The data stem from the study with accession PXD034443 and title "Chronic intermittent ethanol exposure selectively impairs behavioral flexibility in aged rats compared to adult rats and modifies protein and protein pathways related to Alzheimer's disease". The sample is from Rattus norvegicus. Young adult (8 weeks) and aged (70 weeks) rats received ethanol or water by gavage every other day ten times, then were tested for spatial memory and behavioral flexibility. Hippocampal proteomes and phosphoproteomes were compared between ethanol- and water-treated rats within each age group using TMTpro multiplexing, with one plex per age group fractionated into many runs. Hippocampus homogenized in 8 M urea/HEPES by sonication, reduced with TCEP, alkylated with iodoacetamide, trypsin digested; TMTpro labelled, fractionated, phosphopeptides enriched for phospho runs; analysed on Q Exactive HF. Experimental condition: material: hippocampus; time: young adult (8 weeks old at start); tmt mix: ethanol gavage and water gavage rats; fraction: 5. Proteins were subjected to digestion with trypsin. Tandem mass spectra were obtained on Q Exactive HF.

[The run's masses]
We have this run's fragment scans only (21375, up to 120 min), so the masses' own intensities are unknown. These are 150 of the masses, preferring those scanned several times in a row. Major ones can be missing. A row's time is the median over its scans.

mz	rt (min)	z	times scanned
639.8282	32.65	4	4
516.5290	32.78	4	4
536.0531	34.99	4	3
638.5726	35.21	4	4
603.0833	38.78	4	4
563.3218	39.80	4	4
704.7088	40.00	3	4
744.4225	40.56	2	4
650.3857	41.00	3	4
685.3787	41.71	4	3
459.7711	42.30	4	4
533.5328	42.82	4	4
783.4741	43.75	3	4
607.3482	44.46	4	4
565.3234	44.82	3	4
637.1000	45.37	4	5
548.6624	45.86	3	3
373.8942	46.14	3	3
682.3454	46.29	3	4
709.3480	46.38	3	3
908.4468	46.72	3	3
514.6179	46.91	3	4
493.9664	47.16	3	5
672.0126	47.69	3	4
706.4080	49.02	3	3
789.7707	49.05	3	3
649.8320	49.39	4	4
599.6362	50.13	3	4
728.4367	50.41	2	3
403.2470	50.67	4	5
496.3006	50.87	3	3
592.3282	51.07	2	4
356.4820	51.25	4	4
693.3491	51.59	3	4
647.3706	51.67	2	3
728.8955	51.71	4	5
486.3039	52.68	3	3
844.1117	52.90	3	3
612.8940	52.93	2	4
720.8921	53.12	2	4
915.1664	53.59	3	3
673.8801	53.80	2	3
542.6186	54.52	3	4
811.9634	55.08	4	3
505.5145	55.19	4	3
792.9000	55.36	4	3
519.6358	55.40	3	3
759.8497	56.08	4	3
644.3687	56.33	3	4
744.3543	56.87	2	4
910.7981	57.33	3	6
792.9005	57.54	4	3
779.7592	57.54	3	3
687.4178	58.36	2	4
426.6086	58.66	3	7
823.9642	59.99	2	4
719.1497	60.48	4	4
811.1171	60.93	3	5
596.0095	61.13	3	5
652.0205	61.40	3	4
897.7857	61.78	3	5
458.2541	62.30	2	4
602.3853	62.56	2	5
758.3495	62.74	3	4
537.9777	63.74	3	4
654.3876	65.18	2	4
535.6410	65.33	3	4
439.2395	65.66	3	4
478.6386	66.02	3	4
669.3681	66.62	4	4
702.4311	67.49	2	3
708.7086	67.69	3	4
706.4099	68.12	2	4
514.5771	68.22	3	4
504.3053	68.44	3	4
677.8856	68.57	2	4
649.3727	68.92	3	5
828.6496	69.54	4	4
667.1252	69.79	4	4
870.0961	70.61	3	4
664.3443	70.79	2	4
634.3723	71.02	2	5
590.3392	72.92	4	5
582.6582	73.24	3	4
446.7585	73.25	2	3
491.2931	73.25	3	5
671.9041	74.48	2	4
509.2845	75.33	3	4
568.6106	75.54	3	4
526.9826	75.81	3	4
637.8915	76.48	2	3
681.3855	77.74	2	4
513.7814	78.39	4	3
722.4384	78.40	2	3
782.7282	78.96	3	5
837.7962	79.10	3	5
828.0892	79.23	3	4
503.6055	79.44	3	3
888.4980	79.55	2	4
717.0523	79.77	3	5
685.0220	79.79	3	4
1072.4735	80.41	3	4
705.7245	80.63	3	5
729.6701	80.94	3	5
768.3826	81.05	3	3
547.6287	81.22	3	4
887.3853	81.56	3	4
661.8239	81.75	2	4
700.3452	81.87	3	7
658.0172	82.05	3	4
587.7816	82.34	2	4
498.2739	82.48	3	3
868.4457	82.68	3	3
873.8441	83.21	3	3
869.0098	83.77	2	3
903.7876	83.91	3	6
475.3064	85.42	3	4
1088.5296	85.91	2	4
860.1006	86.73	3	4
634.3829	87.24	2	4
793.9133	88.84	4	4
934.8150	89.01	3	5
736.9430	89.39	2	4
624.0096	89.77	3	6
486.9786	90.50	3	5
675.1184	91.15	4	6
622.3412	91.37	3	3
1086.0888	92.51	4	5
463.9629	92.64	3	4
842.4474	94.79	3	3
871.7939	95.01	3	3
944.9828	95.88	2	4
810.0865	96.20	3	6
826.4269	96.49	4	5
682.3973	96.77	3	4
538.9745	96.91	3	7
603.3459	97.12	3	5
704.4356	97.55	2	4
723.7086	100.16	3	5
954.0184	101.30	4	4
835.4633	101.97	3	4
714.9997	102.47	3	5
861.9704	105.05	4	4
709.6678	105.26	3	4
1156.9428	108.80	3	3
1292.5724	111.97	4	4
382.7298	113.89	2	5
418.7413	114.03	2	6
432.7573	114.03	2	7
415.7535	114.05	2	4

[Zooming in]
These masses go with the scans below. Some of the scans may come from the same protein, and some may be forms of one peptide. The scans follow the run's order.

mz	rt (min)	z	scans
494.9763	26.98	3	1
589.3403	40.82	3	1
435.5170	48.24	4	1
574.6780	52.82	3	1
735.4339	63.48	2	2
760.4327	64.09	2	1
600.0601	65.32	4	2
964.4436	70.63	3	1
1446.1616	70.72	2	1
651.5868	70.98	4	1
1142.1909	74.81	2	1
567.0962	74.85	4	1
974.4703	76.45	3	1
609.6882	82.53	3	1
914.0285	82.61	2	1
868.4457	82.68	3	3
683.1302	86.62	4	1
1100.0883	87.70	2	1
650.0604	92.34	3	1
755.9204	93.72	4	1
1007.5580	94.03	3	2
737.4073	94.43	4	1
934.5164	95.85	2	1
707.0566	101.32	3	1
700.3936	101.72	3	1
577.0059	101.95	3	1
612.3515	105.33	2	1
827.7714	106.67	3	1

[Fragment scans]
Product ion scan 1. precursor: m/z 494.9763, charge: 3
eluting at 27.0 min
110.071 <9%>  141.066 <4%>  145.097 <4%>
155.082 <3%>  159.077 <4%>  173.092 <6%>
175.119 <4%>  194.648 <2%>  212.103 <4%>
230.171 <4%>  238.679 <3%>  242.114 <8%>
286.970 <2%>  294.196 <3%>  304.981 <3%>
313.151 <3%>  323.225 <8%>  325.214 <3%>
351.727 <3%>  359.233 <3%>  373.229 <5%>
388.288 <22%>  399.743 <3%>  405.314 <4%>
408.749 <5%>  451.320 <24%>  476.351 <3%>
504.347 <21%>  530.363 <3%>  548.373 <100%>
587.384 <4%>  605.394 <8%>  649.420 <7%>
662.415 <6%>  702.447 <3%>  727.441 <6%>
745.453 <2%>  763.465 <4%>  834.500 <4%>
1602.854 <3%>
Fragment ions: 451.32 y1; 548.37 y2; 649.42 y3; 325.21 y3(2+); 504.35 b2; 605.39 b3; 662.42 b4; 763.47 b5; 834.50 b6; 530.36 y2-H2O; 702.45 y4-H2O; 351.73 y4-H2O(2+); 587.38 b3-H2O; 294.20 b3-H2O(2+); 745.45 b5-H2O; 373.23 b5-H2O(2+); 408.75 b6-H2O(2+); 405.31 a1; 476.35 a2; 141.07 int. TG-H2O; 145.10 int. AT-CO; 155.08 int. AT-H2O; 159.08 int. TG; 173.09 int. AT
Candidate: K[TMTpro]ATGTATPK[TMTpro]
Est. probability: 90%
Could also be: [TMTpro]-KATGTATPK[TMTpro] (5%)
The fragments leave the site open.

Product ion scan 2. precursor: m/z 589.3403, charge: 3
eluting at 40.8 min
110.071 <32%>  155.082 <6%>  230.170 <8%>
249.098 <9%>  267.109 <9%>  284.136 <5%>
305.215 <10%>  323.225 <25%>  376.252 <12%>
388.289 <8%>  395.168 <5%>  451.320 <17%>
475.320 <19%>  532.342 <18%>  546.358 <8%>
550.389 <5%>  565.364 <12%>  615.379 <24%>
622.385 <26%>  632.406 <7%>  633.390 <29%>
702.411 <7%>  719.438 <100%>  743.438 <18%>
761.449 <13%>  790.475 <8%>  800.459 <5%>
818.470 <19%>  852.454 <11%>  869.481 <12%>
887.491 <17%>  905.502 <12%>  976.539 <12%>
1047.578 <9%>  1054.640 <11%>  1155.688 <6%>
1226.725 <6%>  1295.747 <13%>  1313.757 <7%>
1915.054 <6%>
Fragment ions: 451.32 y1; 565.36 y2; 622.39 y3; 719.44 y4; 790.48 y5; 376.25 b1; 475.32 b2; 532.34 b3; 633.39 b4; 761.45 b5; 818.47 b6; 905.50 b7; 976.54 b8; 1047.58 b9; 702.41 y4-NH3; 615.38 b4-H2O; 743.44 b5-H2O; 800.46 b6-H2O; 887.49 b7-H2O; 155.08 int. PG; 305.22 cleaved tag
Candidate: [TMTpro]-AVGTQGSAAPGNK[TMTpro]
Est. probability: 99%

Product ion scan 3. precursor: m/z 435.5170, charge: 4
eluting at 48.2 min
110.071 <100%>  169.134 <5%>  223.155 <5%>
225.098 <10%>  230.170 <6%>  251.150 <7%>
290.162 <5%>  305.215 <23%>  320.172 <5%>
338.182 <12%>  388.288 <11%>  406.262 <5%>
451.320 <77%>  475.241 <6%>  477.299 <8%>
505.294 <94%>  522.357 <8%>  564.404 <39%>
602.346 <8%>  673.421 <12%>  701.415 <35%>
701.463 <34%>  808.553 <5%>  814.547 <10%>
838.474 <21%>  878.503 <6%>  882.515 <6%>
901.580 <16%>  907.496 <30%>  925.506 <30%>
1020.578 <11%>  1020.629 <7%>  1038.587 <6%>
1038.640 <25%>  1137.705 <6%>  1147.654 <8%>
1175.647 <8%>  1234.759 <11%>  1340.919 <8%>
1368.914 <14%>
Fragment ions: 451.32 y1; 564.40 y2; 701.46 y3; 814.55 y4; 901.58 y5; 1038.64 y6; 1137.71 y7; 1234.76 y8; 505.29 b2; 602.35 b3; 701.42 b4; 838.47 b5; 925.51 b6; 1038.59 b7; 1175.65 b8; 1020.63 y6-H2O; 907.50 b6-H2O; 1020.58 b7-H2O; 406.26 a1; 477.30 a2; 673.42 a4; 1147.65 a8; 223.16 int. LH-CO; 225.10 int. HS; 251.15 int. LH; 320.17 int. HSL-H2O; 338.18 int. HSL; 475.24 int. HSLH; 110.07 imm. H; 305.22 cleaved tag
Candidate: [TMTpro]-EAPVHSLHLK[TMTpro]
Est. probability: 99%

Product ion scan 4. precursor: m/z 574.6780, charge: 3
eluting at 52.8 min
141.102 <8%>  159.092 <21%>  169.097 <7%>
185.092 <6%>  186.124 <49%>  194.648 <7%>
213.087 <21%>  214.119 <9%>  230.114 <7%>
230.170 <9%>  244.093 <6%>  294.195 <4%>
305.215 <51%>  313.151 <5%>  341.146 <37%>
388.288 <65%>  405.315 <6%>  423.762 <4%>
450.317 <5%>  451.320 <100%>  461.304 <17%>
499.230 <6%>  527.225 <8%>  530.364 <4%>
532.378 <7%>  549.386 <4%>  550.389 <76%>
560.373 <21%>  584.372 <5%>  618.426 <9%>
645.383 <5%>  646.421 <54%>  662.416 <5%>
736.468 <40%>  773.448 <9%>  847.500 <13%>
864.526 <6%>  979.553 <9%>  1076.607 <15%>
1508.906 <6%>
Fragment ions: 451.32 y1; 550.39 y2; 736.47 y3; 864.53 y4; 979.55 y5; 1076.61 y6; 1508.91 y7; 214.12 b2; 646.42 b3; 532.38 y2-H2O; 847.50 y4-NH3; 186.12 a2; 618.43 a3; 185.09 int. PD-CO; 213.09 int. PD; 244.09 int. DQ; 341.15 int. PDQ; 527.23 int. PDQW; 530.36 int. K[TMTpro]P; 773.45 int. K[TMTpro]PDQ; 159.09 imm. W; 305.22 cleaved tag
Candidate: NVK[TMTpro]PDQWVK[TMTpro]
Est. probability: 99%

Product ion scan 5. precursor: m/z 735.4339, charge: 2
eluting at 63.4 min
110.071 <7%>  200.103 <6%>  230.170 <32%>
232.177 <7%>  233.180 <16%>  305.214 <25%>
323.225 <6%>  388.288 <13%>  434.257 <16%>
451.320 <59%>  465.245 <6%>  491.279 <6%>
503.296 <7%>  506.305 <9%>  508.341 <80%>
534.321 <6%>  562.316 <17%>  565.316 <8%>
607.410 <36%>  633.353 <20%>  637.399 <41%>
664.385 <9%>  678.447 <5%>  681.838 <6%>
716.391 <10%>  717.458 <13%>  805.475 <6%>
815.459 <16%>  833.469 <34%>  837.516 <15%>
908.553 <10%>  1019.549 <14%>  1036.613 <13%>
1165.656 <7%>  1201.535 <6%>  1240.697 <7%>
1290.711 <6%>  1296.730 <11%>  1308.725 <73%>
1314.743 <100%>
Fragment ions: 451.32 y1; 637.40 y2; 837.52 y4; 908.55 y5; 1036.61 y7; 434.26 b1; 491.28 b2; 562.32 b3; 633.35 b4; 833.47 b6; 1019.55 b7; 716.39 b5-H2O; 815.46 b6-H2O; 534.32 a3; 805.48 a6; 200.10 int. GAA; 305.21 cleaved tag
Candidate: [TMTpro]-EGAATVWK[TMTpro]
Est. probability: 99%

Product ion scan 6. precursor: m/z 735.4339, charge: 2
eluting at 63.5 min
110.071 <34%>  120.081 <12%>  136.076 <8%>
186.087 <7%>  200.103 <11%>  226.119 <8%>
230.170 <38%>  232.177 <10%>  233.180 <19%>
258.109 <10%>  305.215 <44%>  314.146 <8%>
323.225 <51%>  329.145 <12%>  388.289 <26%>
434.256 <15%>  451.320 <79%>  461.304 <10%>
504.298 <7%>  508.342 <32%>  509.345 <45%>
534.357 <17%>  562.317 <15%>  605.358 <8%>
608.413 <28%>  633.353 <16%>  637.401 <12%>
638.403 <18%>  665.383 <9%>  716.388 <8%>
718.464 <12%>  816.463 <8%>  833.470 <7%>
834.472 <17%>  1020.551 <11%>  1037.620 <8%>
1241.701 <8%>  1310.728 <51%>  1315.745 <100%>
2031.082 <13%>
The same precursor as scan 5 and at about the same time. The peaks in common include that scan's b1, b3, b4, b6, y1 and y2.
Fragment ions: 451.32 y1; 637.40 y2; 434.26 b1; 562.32 b3; 633.35 b4; 833.47 b6; 716.39 b5-H2O; 605.36 a4; 305.22 cleaved tag
Candidate: [TMTpro]-EGAATVWK[TMTpro]
Est. probability: 98%

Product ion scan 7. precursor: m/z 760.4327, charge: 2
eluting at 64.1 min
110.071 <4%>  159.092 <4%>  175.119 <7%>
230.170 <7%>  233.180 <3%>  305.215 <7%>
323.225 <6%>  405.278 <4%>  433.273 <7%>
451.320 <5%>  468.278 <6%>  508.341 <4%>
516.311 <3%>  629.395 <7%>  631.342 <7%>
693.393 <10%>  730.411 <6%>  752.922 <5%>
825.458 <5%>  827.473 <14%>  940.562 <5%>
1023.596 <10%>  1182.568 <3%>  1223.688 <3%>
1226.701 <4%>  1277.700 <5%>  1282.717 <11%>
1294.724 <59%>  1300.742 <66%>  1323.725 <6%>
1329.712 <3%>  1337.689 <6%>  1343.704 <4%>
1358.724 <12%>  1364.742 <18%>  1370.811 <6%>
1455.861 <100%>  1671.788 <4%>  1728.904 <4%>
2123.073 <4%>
Fragment ions: 175.12 y1; 827.47 y7; 940.56 y8; 433.27 b1; 693.39 b3; 1023.60 y9-CH4SO; 516.31 b2-CH4SO; 629.40 b3-CH4SO; 405.28 a1; 305.22 cleaved tag
Candidate: [TMTpro]-QM[Oxidation]LPLNTNIR
Est. probability: 90%

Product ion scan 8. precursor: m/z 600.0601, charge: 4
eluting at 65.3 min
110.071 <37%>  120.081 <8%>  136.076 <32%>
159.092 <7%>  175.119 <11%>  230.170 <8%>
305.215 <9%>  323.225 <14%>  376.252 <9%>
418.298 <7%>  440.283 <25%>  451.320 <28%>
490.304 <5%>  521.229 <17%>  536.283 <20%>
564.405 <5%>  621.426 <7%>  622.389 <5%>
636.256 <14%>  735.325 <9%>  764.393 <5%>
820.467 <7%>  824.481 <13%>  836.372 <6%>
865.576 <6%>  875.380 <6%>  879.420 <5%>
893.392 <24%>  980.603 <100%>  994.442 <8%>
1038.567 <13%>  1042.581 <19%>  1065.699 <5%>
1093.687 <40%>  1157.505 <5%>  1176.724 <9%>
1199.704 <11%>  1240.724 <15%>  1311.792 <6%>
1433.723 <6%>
Fragment ions: 175.12 y1; 521.23 y3; 636.26 y4; 735.33 y5; 836.37 y6; 893.39 y7; 994.44 y8; 1157.51 y9; 865.58 b3; 980.60 b4; 1093.69 b5; 1240.72 b6; 875.38 y7-H2O; 1176.72 b6-CH4SO; 1065.70 a5; 136.08 imm. Y; 159.09 imm. W; 305.22 cleaved tag
Candidate: [TMTpro]-K[TMTpro]GADIM[Oxidation]YTGTVDC[Carbamidomethyl]WR
Est. probability: 99%

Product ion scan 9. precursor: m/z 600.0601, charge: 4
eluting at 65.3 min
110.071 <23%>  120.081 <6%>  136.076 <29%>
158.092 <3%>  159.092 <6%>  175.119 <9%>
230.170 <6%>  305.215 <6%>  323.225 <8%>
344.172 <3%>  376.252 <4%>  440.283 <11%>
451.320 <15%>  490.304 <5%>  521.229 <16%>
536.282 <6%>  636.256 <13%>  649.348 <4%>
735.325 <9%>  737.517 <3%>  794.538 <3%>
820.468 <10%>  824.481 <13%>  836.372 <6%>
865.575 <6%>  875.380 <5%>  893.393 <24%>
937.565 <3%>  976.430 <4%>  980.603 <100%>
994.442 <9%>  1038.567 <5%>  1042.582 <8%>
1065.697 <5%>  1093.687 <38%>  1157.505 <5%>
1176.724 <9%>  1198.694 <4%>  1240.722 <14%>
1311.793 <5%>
The same precursor as scan 8 and at about the same time. Shared peaks include that scan's y1, y3, y4, y5, y6, y7, y8 and y9.
Fragment ions: 175.12 y1; 521.23 y3; 636.26 y4; 735.33 y5; 836.37 y6; 893.39 y7; 994.44 y8; 1157.51 y9; 737.52 b1; 794.54 b2; 865.58 b3; 980.60 b4; 1093.69 b5; 1240.72 b6; 158.09 y1-NH3; 344.17 y2-NH3; 875.38 y7-H2O; 976.43 y8-H2O; 1176.72 b6-CH4SO; 1065.70 a5; 136.08 imm. Y; 159.09 imm. W; 305.22 cleaved tag
Candidate: [TMTpro]-K[TMTpro]GADIM[Oxidation]YTGTVDC[Carbamidomethyl]WR
Est. probability: 99%

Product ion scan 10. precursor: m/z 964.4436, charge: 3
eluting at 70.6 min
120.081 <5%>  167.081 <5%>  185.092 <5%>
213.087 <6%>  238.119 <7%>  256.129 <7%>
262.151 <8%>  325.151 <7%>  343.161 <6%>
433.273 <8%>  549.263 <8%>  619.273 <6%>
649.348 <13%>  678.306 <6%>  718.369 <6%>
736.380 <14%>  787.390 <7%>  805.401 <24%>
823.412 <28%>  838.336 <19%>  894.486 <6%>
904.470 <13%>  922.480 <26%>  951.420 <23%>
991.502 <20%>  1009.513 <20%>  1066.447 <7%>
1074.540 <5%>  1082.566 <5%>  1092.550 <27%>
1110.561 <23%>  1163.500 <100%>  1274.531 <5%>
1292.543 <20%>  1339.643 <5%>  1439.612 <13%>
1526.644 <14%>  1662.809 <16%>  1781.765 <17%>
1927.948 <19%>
Fragment ions: 262.15 y2; 549.26 y5; 678.31 y6; 838.34 y7; 951.42 y8; 1066.45 y9; 1163.50 y10; 1292.54 y11; 1439.61 y12; 1526.64 y13; 1781.77 y16; 433.27 b1; 649.35 b3; 736.38 b4; 823.41 b5; 922.48 b6; 1009.51 b7; 1110.56 b8; 1274.53 y11-H2O; 718.37 b4-H2O; 805.40 b5-H2O; 904.47 b6-H2O; 991.50 b7-H2O; 1092.55 b8-H2O; 894.49 a6; 1082.57 a8; 167.08 int. PS-H2O; 185.09 int. PS; 213.09 int. PD; 238.12 int. PSA-H2O; 256.13 int. PSA; 343.16 int. PSAS; 619.27 int. PSASFE; 120.08 imm. F
Candidate: [TMTpro]-QSESSVSTPSASFEPDIC[Carbamidomethyl]ESAESR
Est. probability: 99%

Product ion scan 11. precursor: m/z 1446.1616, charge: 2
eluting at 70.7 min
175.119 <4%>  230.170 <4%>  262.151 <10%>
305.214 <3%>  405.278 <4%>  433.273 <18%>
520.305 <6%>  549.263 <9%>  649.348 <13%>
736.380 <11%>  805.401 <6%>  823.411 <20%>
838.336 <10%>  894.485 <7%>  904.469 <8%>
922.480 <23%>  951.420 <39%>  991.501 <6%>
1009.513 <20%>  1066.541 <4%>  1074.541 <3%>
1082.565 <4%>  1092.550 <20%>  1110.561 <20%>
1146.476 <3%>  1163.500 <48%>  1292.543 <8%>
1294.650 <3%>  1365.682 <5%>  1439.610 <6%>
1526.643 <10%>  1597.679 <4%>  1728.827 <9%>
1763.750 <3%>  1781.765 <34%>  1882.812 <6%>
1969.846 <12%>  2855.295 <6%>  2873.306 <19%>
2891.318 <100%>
The same neutral mass as scan 10, in a different charge state and at about the same time. Recurring here: scan 10's y5, y7, y8, y10, y11, y12, y13 and y16.
Fragment ions: 175.12 y1; 262.15 y2; 549.26 y5; 838.34 y7; 951.42 y8; 1163.50 y10; 1292.54 y11; 1439.61 y12; 1526.64 y13; 1597.68 y14; 1781.77 y16; 1882.81 y17; 1969.85 y18; 433.27 b1; 520.31 b2; 649.35 b3; 736.38 b4; 823.41 b5; 922.48 b6; 1009.51 b7; 1110.56 b8; 1294.65 b10; 1365.68 b11; 1728.83 b14; 1146.48 y10-NH3; 1763.75 y16-H2O; 805.40 b5-H2O; 904.47 b6-H2O; 991.50 b7-H2O; 1092.55 b8-H2O; 405.28 a1; 894.49 a6; 1082.57 a8; 2891.32 p; 305.21 cleaved tag
Candidate: [TMTpro]-QSESSVSTPSASFEPDIC[Carbamidomethyl]ESAESR
Est. probability: 99%

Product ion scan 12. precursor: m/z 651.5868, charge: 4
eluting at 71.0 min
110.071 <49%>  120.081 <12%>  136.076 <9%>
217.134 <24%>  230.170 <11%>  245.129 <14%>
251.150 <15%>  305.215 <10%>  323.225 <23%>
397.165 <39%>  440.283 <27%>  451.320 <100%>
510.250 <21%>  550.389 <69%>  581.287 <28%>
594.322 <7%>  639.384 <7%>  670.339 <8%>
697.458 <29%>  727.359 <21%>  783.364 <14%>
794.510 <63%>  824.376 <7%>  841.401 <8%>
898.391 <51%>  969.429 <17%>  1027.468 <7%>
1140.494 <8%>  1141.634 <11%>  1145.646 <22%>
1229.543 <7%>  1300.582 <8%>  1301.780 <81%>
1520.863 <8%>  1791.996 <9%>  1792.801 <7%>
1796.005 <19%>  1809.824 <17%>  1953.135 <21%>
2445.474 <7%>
Fragment ions: 451.32 y1; 550.39 y2; 697.46 y3; 794.51 y4; 1809.82 b14; 1027.47 b16(2+); 1792.80 b14-NH3; 217.13 int. PF-CO; 245.13 int. PF; 251.15 int. HL; 110.07 imm. H; 120.08 imm. F; 136.08 imm. Y; 305.22 cleaved tag
Candidate: [TMTpro]-C[Carbamidomethyl]VHLAAMDANGYSDPFVK[TMTpro]
Est. probability: 60%

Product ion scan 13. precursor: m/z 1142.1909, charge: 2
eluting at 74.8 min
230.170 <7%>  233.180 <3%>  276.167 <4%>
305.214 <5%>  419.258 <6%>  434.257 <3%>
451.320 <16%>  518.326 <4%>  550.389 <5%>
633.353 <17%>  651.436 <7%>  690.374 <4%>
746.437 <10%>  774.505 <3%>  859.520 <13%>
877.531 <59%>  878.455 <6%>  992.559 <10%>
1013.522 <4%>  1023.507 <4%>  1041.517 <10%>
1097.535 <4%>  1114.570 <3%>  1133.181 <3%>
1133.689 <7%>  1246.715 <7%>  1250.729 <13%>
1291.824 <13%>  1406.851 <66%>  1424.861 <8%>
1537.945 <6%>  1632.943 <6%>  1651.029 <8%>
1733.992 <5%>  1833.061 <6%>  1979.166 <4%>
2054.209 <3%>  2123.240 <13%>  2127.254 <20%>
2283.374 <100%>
Fragment ions: 451.32 y1; 550.39 y2; 651.44 y3; 877.53 y5; 992.56 y6; 1424.86 y7; 1537.95 y8; 1651.03 y9; 419.26 b1; 518.33 b2; 633.35 b3; 746.44 b4; 859.52 b5; 1291.82 b6; 1406.85 b7; 1632.94 b9; 1733.99 b10; 1833.06 b11; 1133.18 p-H2O(2+); 2283.37 p; 774.51 int. DILK[TMTpro]; 305.21 cleaved tag; 1133.69 p-H2O(2+) 13C
Candidate: [TMTpro]-NVDILK[TMTpro]DPETVK[TMTpro]
Est. probability: 99%

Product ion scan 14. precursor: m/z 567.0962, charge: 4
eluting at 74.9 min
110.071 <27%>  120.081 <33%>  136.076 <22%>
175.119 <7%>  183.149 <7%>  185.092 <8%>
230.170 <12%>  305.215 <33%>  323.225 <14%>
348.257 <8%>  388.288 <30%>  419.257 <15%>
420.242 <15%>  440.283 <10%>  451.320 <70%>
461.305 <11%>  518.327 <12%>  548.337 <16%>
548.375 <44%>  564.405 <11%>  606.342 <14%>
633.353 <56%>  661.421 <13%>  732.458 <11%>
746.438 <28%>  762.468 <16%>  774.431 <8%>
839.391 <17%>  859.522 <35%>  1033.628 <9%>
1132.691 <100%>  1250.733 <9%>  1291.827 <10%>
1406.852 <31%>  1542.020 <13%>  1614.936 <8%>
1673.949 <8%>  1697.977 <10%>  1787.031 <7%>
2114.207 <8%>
Fragment ions: 451.32 y1; 762.47 y4; 419.26 b1; 518.33 b2; 633.35 b3; 746.44 b4; 859.52 b5; 1291.83 b6; 1406.85 b7; 1614.94 b9-H2O; 1697.98 b10-H2O; 661.42 int. LK[TMTpro]D; 774.43 int. K[TMTpro]DPE; 305.22 cleaved tag
Candidate: [TMTpro]-NVDILK[TMTpro]DPET[Dehydrated]VK[TMTpro]
Est. probability: 45%
Could also be: [TMTpro]-NVDILK[TMTpro]DPE[Dehydrated]TVK[TMTpro] (40%)
The fragments leave the site open.

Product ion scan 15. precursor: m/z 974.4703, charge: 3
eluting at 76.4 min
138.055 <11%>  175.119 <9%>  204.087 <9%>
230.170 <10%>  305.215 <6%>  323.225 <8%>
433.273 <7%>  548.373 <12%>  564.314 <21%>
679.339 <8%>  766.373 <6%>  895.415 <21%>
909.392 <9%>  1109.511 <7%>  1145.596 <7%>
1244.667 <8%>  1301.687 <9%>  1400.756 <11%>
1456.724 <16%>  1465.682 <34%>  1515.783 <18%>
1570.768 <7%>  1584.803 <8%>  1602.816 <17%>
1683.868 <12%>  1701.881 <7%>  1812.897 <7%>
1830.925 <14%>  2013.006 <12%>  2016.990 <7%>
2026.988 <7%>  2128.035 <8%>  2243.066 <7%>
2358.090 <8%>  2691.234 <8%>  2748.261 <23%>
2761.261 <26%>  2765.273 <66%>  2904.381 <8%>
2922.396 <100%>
Fragment ions: 175.12 y1; 766.37 y6; 895.42 y7; 1109.51 y9; 1465.68 y13; 2013.01 y15; 2128.04 y16; 433.27 b1; 564.31 b2; 679.34 b3; 909.39 b5; 1456.72 b7; 1570.77 b9; 1812.90 b11; 2026.99 b13; 2243.07 b15; 2358.09 b16; 305.22 cleaved tag
Candidate: [TMTpro]-QMDDDK[TMTpro]DGGIEVDESDEFIR
Est. probability: 99%

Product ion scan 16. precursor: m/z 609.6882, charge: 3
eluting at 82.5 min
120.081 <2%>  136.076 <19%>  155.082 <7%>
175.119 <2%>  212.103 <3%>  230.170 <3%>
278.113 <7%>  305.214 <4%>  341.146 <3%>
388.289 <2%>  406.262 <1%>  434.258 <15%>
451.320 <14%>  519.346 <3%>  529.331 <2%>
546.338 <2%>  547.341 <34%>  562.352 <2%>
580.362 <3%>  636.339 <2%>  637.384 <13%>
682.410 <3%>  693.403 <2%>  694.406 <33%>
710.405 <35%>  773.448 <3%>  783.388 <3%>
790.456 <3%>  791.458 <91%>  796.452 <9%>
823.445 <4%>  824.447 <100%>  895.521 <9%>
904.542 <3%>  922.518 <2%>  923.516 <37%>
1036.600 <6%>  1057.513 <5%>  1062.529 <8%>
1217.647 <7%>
Fragment ions: 451.32 y1; 580.36 y2; 637.38 y3; 694.41 y4; 791.46 y5; 904.54 y6; 434.26 b1; 547.34 b2; 710.41 b3; 824.45 b4; 923.52 b5; 1036.60 b6; 562.35 y2-H2O; 773.45 y5-H2O; 529.33 b2-H2O; 406.26 a1; 519.35 a2; 682.41 a3; 796.45 a4; 895.52 a5; 155.08 int. PG; 212.10 int. PGG; 278.11 int. YN; 341.15 int. PGGE; 136.08 imm. Y; 305.21 cleaved tag
Candidate: [TMTpro]-ELYNVLPGGEK[TMTpro]
Est. probability: 99%

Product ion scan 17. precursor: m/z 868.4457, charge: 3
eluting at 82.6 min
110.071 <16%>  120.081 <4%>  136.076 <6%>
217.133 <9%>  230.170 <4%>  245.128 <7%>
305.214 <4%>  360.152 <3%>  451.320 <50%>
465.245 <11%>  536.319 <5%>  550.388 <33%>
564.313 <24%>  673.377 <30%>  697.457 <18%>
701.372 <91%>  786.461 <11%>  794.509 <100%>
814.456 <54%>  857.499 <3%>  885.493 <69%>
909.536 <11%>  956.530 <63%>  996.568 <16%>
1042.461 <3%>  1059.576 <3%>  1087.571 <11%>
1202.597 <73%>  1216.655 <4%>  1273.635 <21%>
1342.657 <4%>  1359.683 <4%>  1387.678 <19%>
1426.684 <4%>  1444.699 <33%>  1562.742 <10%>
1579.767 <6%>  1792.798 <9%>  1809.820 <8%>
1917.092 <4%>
Fragment ions: 451.32 y1; 550.39 y2; 697.46 y3; 794.51 y4; 909.54 y5; 996.57 y6; 1216.66 y8; 465.25 b1; 564.31 b2; 701.37 b3; 814.46 b4; 885.49 b5; 956.53 b6; 1087.57 b7; 1202.60 b8; 1273.64 b9; 1387.68 b10; 1444.70 b11; 1809.82 b14; 1426.68 b11-H2O; 1792.80 b14-NH3; 536.32 a2; 673.38 a3; 786.46 a4; 857.50 a5; 1059.58 a7; 1359.68 a10; 217.13 int. PF-CO; 245.13 int. PF; 110.07 imm. H; 120.08 imm. F; 136.08 imm. Y; 305.21 cleaved tag
Candidate: [TMTpro]-C[Carbamidomethyl]VHLAAMDANGYSDPFVK[TMTpro]
Est. probability: 99%

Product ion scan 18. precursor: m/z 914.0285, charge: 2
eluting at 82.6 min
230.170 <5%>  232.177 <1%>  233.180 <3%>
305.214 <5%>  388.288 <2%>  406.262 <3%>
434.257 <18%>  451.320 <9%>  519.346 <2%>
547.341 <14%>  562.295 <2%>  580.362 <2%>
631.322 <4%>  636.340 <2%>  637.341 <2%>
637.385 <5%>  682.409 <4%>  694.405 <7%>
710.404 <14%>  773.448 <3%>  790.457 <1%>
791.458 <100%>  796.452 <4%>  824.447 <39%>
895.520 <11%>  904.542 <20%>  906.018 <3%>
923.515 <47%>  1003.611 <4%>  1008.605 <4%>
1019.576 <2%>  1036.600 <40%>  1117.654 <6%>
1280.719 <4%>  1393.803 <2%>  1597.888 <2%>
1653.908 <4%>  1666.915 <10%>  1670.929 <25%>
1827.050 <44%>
Same neutral mass as scan 16, in a different charge state and at about the same time. Shared peaks include scan 16's b5, b6, y1, y2, y3, y4, y5 and y6.
Fragment ions: 451.32 y1; 580.36 y2; 637.39 y3; 694.41 y4; 791.46 y5; 904.54 y6; 1003.61 y7; 1117.65 y8; 1280.72 y9; 1393.80 y10; 434.26 b1; 547.34 b2; 710.40 b3; 824.45 b4; 923.52 b5; 1036.60 b6; 773.45 y5-H2O; 1019.58 b6-NH3; 406.26 a1; 519.35 a2; 682.41 a3; 796.45 a4; 895.52 a5; 1008.61 a6; 1827.05 p; 305.21 cleaved tag
Candidate: [TMTpro]-ELYNVLPGGEK[TMTpro]
Est. probability: 99%

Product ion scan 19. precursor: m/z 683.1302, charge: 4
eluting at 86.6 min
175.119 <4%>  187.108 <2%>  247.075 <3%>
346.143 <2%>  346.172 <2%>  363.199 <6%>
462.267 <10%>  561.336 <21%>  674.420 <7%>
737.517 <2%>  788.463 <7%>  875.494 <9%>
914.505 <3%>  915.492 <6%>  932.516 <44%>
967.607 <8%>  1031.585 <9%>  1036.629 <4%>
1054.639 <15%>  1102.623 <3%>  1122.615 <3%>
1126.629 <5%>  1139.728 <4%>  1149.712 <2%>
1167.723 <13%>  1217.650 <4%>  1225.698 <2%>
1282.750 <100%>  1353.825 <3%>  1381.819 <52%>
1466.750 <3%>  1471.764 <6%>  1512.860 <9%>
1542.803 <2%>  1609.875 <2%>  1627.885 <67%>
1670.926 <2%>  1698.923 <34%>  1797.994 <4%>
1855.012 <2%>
Fragment ions: 175.12 y1; 363.20 y3; 462.27 y4; 561.34 y5; 674.42 y6; 788.46 y7; 875.49 y8; 932.52 y9; 1031.59 y10; 1102.62 y11; 1217.65 y12; 737.52 b1; 967.61 b3; 1054.64 b4; 1167.72 b5; 1282.75 b6; 1381.82 b7; 1512.86 b8; 1627.89 b9; 1698.92 b10; 1797.99 b11; 1855.01 b12; 346.17 y3-NH3; 914.51 y9-H2O; 915.49 y9-NH3; 1036.63 b4-H2O; 1149.71 b5-H2O; 1609.88 b9-H2O; 1139.73 a5; 1353.83 a7; 1670.93 a10; 187.11 int. VS; 247.08 int. MD; 346.14 int. DVM
Candidate: [TMTpro]-K[TMTpro]TESIDVMDAVGSNIVVSTR
Est. probability: 99%

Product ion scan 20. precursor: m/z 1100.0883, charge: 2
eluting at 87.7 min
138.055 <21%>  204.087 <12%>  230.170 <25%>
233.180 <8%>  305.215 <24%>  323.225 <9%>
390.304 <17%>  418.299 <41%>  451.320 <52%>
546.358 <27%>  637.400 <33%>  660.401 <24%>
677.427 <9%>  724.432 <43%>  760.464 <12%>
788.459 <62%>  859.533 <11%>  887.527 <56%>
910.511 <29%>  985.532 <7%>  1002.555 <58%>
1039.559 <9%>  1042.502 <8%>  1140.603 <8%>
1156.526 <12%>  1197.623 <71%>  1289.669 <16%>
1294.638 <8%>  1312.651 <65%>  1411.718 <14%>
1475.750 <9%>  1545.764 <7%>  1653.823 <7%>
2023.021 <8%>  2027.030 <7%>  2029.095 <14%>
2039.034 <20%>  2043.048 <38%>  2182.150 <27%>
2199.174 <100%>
Fragment ions: 451.32 y1; 637.40 y2; 724.43 y3; 910.51 y4; 1039.56 y5; 1140.60 y6; 1197.62 y7; 1312.65 y8; 1411.72 y9; 1653.82 y11; 418.30 b1; 546.36 b2; 660.40 b3; 788.46 b4; 887.53 b5; 1002.56 b6; 1289.67 b9; 1475.75 b10; 1294.64 y8-H2O; 985.53 b6-NH3; 1545.76 b11-NH3; 390.30 a1; 760.46 a4; 859.53 a5; 2199.17 p; 305.22 cleaved tag
Candidate: [TMTpro]-LQNQVN[Deamidated]GTEWSWK[TMTpro]
Est. probability: 99%

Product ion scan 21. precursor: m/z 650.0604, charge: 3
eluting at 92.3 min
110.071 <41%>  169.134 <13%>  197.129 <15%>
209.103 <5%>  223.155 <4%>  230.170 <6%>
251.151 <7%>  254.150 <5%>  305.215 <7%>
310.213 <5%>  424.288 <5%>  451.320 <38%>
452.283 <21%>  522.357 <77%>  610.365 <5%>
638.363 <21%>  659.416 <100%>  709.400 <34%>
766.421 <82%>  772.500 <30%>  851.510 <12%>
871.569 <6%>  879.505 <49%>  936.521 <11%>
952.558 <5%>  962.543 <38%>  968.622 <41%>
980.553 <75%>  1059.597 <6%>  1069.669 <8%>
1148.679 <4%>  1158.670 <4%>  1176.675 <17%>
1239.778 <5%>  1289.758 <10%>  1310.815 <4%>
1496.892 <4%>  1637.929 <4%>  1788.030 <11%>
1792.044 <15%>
Fragment ions: 451.32 y1; 522.36 y2; 659.42 y3; 772.50 y4; 871.57 y5; 968.62 y6; 1069.67 y7; 1239.78 y9; 1310.82 y10; 1496.89 y11; 452.28 b1; 638.36 b2; 709.40 b3; 766.42 b4; 879.51 b5; 980.55 b6; 1176.68 b8; 1289.76 b9; 962.54 b6-H2O; 1059.60 b7-H2O; 1158.67 b8-H2O; 424.29 a1; 610.37 a2; 851.51 a5; 952.56 a6; 1148.68 a8; 169.13 int. PV-CO; 197.13 int. PV; 209.10 int. HA; 223.16 int. LH-CO; 251.15 int. LH; 310.21 int. PVL; 110.07 imm. H; 305.22 cleaved tag
Candidate: [TMTpro]-FWAGLTPVLHAK[TMTpro]
Est. probability: 99%

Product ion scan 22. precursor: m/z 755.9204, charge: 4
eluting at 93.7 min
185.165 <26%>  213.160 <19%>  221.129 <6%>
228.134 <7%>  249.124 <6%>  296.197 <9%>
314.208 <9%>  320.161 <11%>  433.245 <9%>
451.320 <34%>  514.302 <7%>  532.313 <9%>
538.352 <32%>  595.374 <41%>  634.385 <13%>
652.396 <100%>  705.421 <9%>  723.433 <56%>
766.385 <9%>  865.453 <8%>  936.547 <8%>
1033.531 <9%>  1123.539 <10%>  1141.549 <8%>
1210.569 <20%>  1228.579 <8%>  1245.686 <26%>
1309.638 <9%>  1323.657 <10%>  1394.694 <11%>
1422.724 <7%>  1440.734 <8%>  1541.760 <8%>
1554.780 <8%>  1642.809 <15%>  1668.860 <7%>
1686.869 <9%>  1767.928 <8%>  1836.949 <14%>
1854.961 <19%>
Fragment ions: 451.32 y1; 538.35 y2; 595.37 y3; 652.40 y4; 723.43 y5; 936.55 y8; 213.16 b2; 314.21 b3; 532.31 b5; 1245.69 b11; 1686.87 b15; 634.39 y4-H2O; 705.42 y5-H2O; 296.20 b3-H2O; 514.30 b5-H2O; 1668.86 b15-H2O; 1767.93 b16-H2O; 1854.96 b17-H2O; 185.17 a2; 221.13 int. TF-CO; 228.13 int. IGG; 249.12 int. TF; 320.16 int. TFA; 433.25 int. LTFA
Candidate: VLTFALSEEVRPQDTVSVIGGVAGGSK[TMTpro]
Est. probability: 90%

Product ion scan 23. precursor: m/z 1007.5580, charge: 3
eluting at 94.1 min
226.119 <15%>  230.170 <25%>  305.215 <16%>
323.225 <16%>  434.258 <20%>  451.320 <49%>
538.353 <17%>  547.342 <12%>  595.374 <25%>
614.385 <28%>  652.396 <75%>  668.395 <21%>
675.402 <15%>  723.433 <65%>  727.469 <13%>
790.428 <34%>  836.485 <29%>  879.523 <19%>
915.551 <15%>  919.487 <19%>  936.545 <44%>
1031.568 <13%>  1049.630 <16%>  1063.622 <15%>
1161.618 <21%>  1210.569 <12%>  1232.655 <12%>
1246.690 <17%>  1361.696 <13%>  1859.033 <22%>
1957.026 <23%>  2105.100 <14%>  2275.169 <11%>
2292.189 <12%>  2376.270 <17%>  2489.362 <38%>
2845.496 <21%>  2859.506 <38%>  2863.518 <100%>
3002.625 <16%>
Same neutral mass as scan 22, in a different charge state and at about the same time. Recurring here: scan 22's y1, y2, y3, y4, y5 and y8.
Fragment ions: 451.32 y1; 538.35 y2; 595.37 y3; 652.40 y4; 723.43 y5; 879.52 y7; 936.55 y8; 1049.63 y9; 2376.27 y21; 2489.36 y22; 305.22 cleaved tag
Candidate: VLTFALSEEVRPQDTVSVIGGVAGGSK[TMTpro]
Est. probability: 90%

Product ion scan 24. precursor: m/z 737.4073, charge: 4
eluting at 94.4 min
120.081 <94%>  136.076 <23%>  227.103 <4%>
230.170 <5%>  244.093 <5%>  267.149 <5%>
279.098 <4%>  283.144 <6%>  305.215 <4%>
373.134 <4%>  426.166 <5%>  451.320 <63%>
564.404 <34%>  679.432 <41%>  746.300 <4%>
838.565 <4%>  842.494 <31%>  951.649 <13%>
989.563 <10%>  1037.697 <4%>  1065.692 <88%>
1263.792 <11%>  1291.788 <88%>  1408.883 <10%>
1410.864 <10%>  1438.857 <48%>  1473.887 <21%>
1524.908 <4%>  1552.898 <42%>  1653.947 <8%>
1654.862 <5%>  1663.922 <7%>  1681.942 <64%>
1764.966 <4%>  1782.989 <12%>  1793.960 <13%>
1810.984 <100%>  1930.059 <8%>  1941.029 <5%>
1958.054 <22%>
Fragment ions: 451.32 y1; 564.40 y2; 679.43 y3; 842.49 y4; 989.56 y5; 838.57 b2; 951.65 b3; 1065.69 b4; 1291.79 b6; 1438.86 b7; 1552.90 b8; 1681.94 b9; 1810.98 b10; 1958.05 b11; 1663.92 b9-H2O; 1793.96 b10-NH3; 1941.03 b11-NH3; 1037.70 a4; 1263.79 a6; 1410.86 a7; 1524.91 a8; 1653.95 a9; 1782.99 a10; 1930.06 a11; 227.10 int. PE; 244.09 int. NE; 279.10 int. YD; 373.13 int. NEE; 426.17 int. FYD; 746.30 int. PEFNEE; 120.08 imm. F; 136.08 imm. Y; 305.22 cleaved tag
Candidate: [TMTpro]-K[TMTpro]TLNPEFNEEFFYDIK[TMTpro]
Est. probability: 99%

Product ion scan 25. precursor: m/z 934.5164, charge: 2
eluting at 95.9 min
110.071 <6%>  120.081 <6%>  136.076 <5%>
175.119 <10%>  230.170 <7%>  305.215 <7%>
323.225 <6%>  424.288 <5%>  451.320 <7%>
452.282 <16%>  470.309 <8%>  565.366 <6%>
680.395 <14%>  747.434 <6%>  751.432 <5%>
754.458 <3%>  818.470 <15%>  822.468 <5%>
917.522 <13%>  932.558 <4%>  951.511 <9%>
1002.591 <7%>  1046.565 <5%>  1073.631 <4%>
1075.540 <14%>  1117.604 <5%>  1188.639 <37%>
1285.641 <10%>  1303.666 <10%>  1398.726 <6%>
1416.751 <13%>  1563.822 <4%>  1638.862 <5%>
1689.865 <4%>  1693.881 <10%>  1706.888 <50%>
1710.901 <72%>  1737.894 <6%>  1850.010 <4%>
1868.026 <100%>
Fragment ions: 175.12 y1; 470.31 y4; 754.46 y7; 917.52 y8; 1046.57 y9; 1117.60 y10; 1188.64 y11; 1303.67 y12; 1416.75 y13; 452.28 b1; 565.37 b2; 680.40 b3; 751.43 b4; 822.47 b5; 951.51 b6; 1285.64 b9; 1398.73 b10; 424.29 a1; 1868.03 p; 120.08 imm. F; 136.08 imm. Y; 305.22 cleaved tag
Candidate: [TMTpro]-FLDAAEYGNIPVVR
Est. probability: 99%
Probable second peptide in the scan: [TMTpro]-VASGQALAAFC[Carbamidomethyl]LTEPSSGSDVASIR, 3+, precursor 933.48. Ions: 747.43 b5; 818.47 b6; 1002.59 b8; 1073.63 b9; 1075.54 y11

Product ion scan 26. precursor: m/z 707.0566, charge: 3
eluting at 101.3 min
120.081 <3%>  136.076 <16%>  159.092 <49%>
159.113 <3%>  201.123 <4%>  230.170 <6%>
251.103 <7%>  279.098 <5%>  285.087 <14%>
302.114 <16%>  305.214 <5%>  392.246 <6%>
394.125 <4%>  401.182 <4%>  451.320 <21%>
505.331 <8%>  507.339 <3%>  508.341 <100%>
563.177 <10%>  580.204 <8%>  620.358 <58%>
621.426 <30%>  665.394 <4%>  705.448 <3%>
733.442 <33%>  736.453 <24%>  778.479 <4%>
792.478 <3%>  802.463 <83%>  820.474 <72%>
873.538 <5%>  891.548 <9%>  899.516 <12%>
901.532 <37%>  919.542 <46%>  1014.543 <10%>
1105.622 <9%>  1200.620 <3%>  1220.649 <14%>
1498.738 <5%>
Fragment ions: 451.32 y1; 508.34 y2; 621.43 y3; 736.45 y4; 899.52 y5; 1014.54 y6; 1200.62 y7; 392.25 b1; 505.33 b2; 620.36 b3; 733.44 b4; 820.47 b5; 919.54 b6; 1105.62 b7; 1220.65 b8; 1498.74 b10; 802.46 b5-H2O; 901.53 b6-H2O; 705.45 a4; 792.48 a5; 891.55 a6; 201.12 int. IS; 251.10 int. DY-CO; 279.10 int. DY; 302.11 int. WD; 394.13 int. DYD; 401.18 int. VWD; 580.20 int. WDYD; 136.08 imm. Y; 159.09 imm. W; 305.21 cleaved tag
Candidate: [TMTpro]-SLDISVWDYDIGK[TMTpro]
Est. probability: 99%

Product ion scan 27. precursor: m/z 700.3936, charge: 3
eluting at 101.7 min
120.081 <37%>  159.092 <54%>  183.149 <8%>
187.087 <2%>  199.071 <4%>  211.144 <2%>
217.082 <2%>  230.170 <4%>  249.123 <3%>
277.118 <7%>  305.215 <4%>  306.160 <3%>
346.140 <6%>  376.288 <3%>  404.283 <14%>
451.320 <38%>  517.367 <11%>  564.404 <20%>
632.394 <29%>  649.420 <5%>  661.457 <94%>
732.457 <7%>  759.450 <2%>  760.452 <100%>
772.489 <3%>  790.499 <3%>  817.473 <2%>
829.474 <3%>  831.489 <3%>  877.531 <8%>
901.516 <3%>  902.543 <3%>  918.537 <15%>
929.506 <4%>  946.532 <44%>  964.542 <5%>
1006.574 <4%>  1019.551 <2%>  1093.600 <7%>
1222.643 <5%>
Fragment ions: 451.32 y1; 564.40 y2; 661.46 y3; 790.50 y4; 877.53 y5; 1006.57 y6; 404.28 b1; 517.37 b2; 632.39 b3; 760.45 b4; 946.53 b5; 1093.60 b6; 1222.64 b7; 772.49 y4-H2O; 929.51 b5-NH3; 376.29 a1; 732.46 a4; 918.54 a5; 183.15 int. PL-CO; 199.07 int. ES-H2O; 211.14 int. PL; 217.08 int. ES; 249.12 int. FE-CO; 277.12 int. FE; 120.08 imm. F; 159.09 imm. W; 305.22 cleaved tag
Candidate: [TMTpro]-VLDQWFESEPLK[TMTpro]
Est. probability: 99%

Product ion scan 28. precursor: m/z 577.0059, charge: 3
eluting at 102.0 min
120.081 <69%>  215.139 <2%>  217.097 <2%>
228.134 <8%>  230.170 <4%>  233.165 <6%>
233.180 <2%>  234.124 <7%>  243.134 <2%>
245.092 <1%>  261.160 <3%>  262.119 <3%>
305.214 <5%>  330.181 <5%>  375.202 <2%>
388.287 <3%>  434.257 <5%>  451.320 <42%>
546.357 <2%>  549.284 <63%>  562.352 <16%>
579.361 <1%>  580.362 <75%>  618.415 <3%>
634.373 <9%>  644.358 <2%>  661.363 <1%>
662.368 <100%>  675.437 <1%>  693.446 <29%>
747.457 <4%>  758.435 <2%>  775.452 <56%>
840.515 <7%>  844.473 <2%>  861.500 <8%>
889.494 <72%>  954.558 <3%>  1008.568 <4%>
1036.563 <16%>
Fragment ions: 451.32 y1; 580.36 y2; 693.45 y3; 840.52 y4; 954.56 y5; 434.26 b1; 549.28 b2; 662.37 b3; 775.45 b4; 889.49 b5; 1036.56 b6; 562.35 y2-H2O; 675.44 y3-H2O; 644.36 b3-H2O; 634.37 a3; 747.46 a4; 861.50 a5; 1008.57 a6; 215.14 int. LE-CO; 228.13 int. LN; 233.17 int. FL-CO; 234.12 int. NF-CO; 243.13 int. LE; 261.16 int. FL; 262.12 int. NF; 375.20 int. LNF; 120.08 imm. F; 305.21 cleaved tag
Candidate: [TMTpro]-EDILNFLEK[TMTpro]
Est. probability: 99%

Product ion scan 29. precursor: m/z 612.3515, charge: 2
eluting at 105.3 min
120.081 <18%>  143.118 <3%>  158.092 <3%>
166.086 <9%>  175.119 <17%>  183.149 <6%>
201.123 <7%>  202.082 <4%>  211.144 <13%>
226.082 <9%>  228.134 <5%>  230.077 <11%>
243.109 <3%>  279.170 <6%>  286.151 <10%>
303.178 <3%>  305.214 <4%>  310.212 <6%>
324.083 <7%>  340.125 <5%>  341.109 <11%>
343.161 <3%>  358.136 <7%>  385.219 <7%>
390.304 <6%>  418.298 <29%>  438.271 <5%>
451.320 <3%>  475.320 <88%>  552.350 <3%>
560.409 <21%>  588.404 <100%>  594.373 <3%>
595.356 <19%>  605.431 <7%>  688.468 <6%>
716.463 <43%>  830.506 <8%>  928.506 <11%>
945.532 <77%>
Fragment ions: 166.09 y1; 279.17 y2; 418.30 b1; 475.32 b2; 588.40 b3; 716.46 b4; 830.51 b5; 945.53 b6; 928.51 b6-NH3; 390.30 a1; 560.41 a3; 688.47 a4; 202.08 int. ND-CO; 230.08 int. ND; 243.11 int. QN; 343.16 int. NDL; 358.14 int. QND; 120.08 imm. F; 305.21 cleaved tag
Candidate: [TMTpro]-LGLQNDLF
Est. probability: 99%

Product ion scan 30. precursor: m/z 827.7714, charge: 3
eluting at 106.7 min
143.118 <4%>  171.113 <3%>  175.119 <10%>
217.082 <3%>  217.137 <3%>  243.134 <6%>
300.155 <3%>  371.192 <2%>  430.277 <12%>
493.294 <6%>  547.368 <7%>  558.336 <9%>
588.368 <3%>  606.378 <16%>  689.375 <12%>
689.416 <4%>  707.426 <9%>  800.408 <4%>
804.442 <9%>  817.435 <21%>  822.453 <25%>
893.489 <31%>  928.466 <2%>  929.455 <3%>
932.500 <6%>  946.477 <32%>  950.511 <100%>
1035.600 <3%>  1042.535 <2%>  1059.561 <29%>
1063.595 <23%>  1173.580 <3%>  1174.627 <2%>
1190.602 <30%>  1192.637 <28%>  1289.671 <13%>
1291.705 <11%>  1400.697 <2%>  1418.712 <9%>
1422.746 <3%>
Fragment ions: 175.12 y1; 430.28 y4; 558.34 y5; 689.38 y6; 817.44 y7; 946.48 y8; 1059.56 y9; 1190.60 y10; 1289.67 y11; 1418.71 y12; 493.29 b2; 606.38 b3; 707.43 b4; 822.45 b5; 893.49 b6; 950.51 b7; 1063.60 b8; 1192.64 b9; 1291.71 b10; 1422.75 b11; 800.41 y7-NH3; 928.47 y8-H2O; 929.46 y8-NH3; 1042.54 y9-NH3; 1173.58 y10-NH3; 1400.70 y12-H2O; 588.37 b3-H2O; 689.42 b4-H2O; 804.44 b5-H2O; 932.50 b7-H2O; 1174.63 b9-H2O; 1035.60 a8; 143.12 int. GL-CO; 171.11 int. GL; 217.08 int. TD; 243.13 int. LE; 300.16 int. GLE; 371.19 int. LEQ
Candidate: [TMTpro]-STITDAGLEVMLEQMQGVVR
Est. probability: 99%

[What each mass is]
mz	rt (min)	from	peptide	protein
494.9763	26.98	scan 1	K[TMTpro]ATGTATPK[TMTpro] (site uncertain)	H1-4
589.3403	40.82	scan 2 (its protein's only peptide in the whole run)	[TMTpro]-AVGTQGSAAPGNK[TMTpro]	Tmem41b (rests on one peptide)
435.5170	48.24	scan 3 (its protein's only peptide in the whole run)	[TMTpro]-EAPVHSLHLK[TMTpro]	Adissp (rests on one peptide)
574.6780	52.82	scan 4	NVK[TMTpro]PDQWVK[TMTpro]	Npepps
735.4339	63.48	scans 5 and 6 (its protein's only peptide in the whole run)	[TMTpro]-EGAATVWK[TMTpro]	Slc6a2 (rests on one peptide)
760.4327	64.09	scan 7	[TMTpro]-QM[Oxidation]LPLNTNIR	Xpo1
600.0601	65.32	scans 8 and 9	[TMTpro]-K[TMTpro]GADIM[Oxidation]YTGTVDC[Carbamidomethyl]WR	Slc25a4
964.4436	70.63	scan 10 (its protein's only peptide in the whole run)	[TMTpro]-QSESSVSTPSASFEPDIC[Carbamidomethyl]ESAESR	Ubxn4 (rests on one peptide)
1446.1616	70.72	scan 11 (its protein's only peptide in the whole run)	[TMTpro]-QSESSVSTPSASFEPDIC[Carbamidomethyl]ESAESR	Ubxn4 (rests on one peptide)
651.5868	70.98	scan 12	[TMTpro]-C[Carbamidomethyl]VHLAAMDANGYSDPFVK[TMTpro] (uncertain)	Rph3a, if the peptide is right
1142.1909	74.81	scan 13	[TMTpro]-NVDILK[TMTpro]DPETVK[TMTpro]	Xpo1
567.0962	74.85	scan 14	[TMTpro]-NVDILK[TMTpro]DPET[Dehydrated]VK[TMTpro] (site uncertain)	Xpo1
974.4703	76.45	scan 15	[TMTpro]-QMDDDK[TMTpro]DGGIEVDESDEFIR	Stim2
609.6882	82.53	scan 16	[TMTpro]-ELYNVLPGGEK[TMTpro]	Fbxl16
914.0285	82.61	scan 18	[TMTpro]-ELYNVLPGGEK[TMTpro]	Fbxl16
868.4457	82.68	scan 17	[TMTpro]-C[Carbamidomethyl]VHLAAMDANGYSDPFVK[TMTpro]	Rph3a
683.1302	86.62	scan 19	[TMTpro]-K[TMTpro]TESIDVMDAVGSNIVVSTR	Ndufs1
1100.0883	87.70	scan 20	[TMTpro]-LQNQVN[Deamidated]GTEWSWK[TMTpro]	Xpo1
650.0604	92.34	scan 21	[TMTpro]-FWAGLTPVLHAK[TMTpro]	Fbxl16
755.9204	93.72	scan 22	VLTFALSEEVRPQDTVSVIGGVAGGSK[TMTpro]	Npepps
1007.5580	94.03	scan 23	VLTFALSEEVRPQDTVSVIGGVAGGSK[TMTpro]	Npepps
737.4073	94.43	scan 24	[TMTpro]-K[TMTpro]TLNPEFNEEFFYDIK[TMTpro]	Rph3a
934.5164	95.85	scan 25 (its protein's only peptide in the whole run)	[TMTpro]-FLDAAEYGNIPVVR	Trpc3 (rests on one peptide)
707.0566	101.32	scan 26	[TMTpro]-SLDISVWDYDIGK[TMTpro]	Rph3a
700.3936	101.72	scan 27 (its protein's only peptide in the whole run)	[TMTpro]-VLDQWFESEPLK[TMTpro]	Pyroxd2 (rests on one peptide)
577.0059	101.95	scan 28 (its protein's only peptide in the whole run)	[TMTpro]-EDILNFLEK[TMTpro]	Dbt (rests on one peptide)
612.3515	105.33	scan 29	[TMTpro]-LGLQNDLF	Npepps
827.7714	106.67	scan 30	[TMTpro]-STITDAGLEVMLEQMQGVVR	Fbxl16

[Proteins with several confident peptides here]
- Scans 4, 22, 23 and 29: 3 peptides of Aminopeptidase (Npepps, F1M9V7). These scans cover residues 573-581, 617-624 and 796-822 of its 920 residues.
- Scans 7, 13, 14 and 20: 3 peptides of Exportin-1 (Xpo1, Q80U96). These scans cover residues 296-305, 480-492 and 675-686 of its 1071 residues.
- Scans 16, 18, 21 and 30: 3 peptides of F-box/LRR-repeat protein 16 (Fbxl16, Q5MJ12). These scans cover residues 133-155 and 203-222 of its 479 residues.
- Scans 17, 24 and 26: 3 peptides of Rabphilin-3A (Rph3a, P47709). These scans cover residues 564-581, 601-616 and 624-636 of its 684 residues. Scan 12 may belong here too.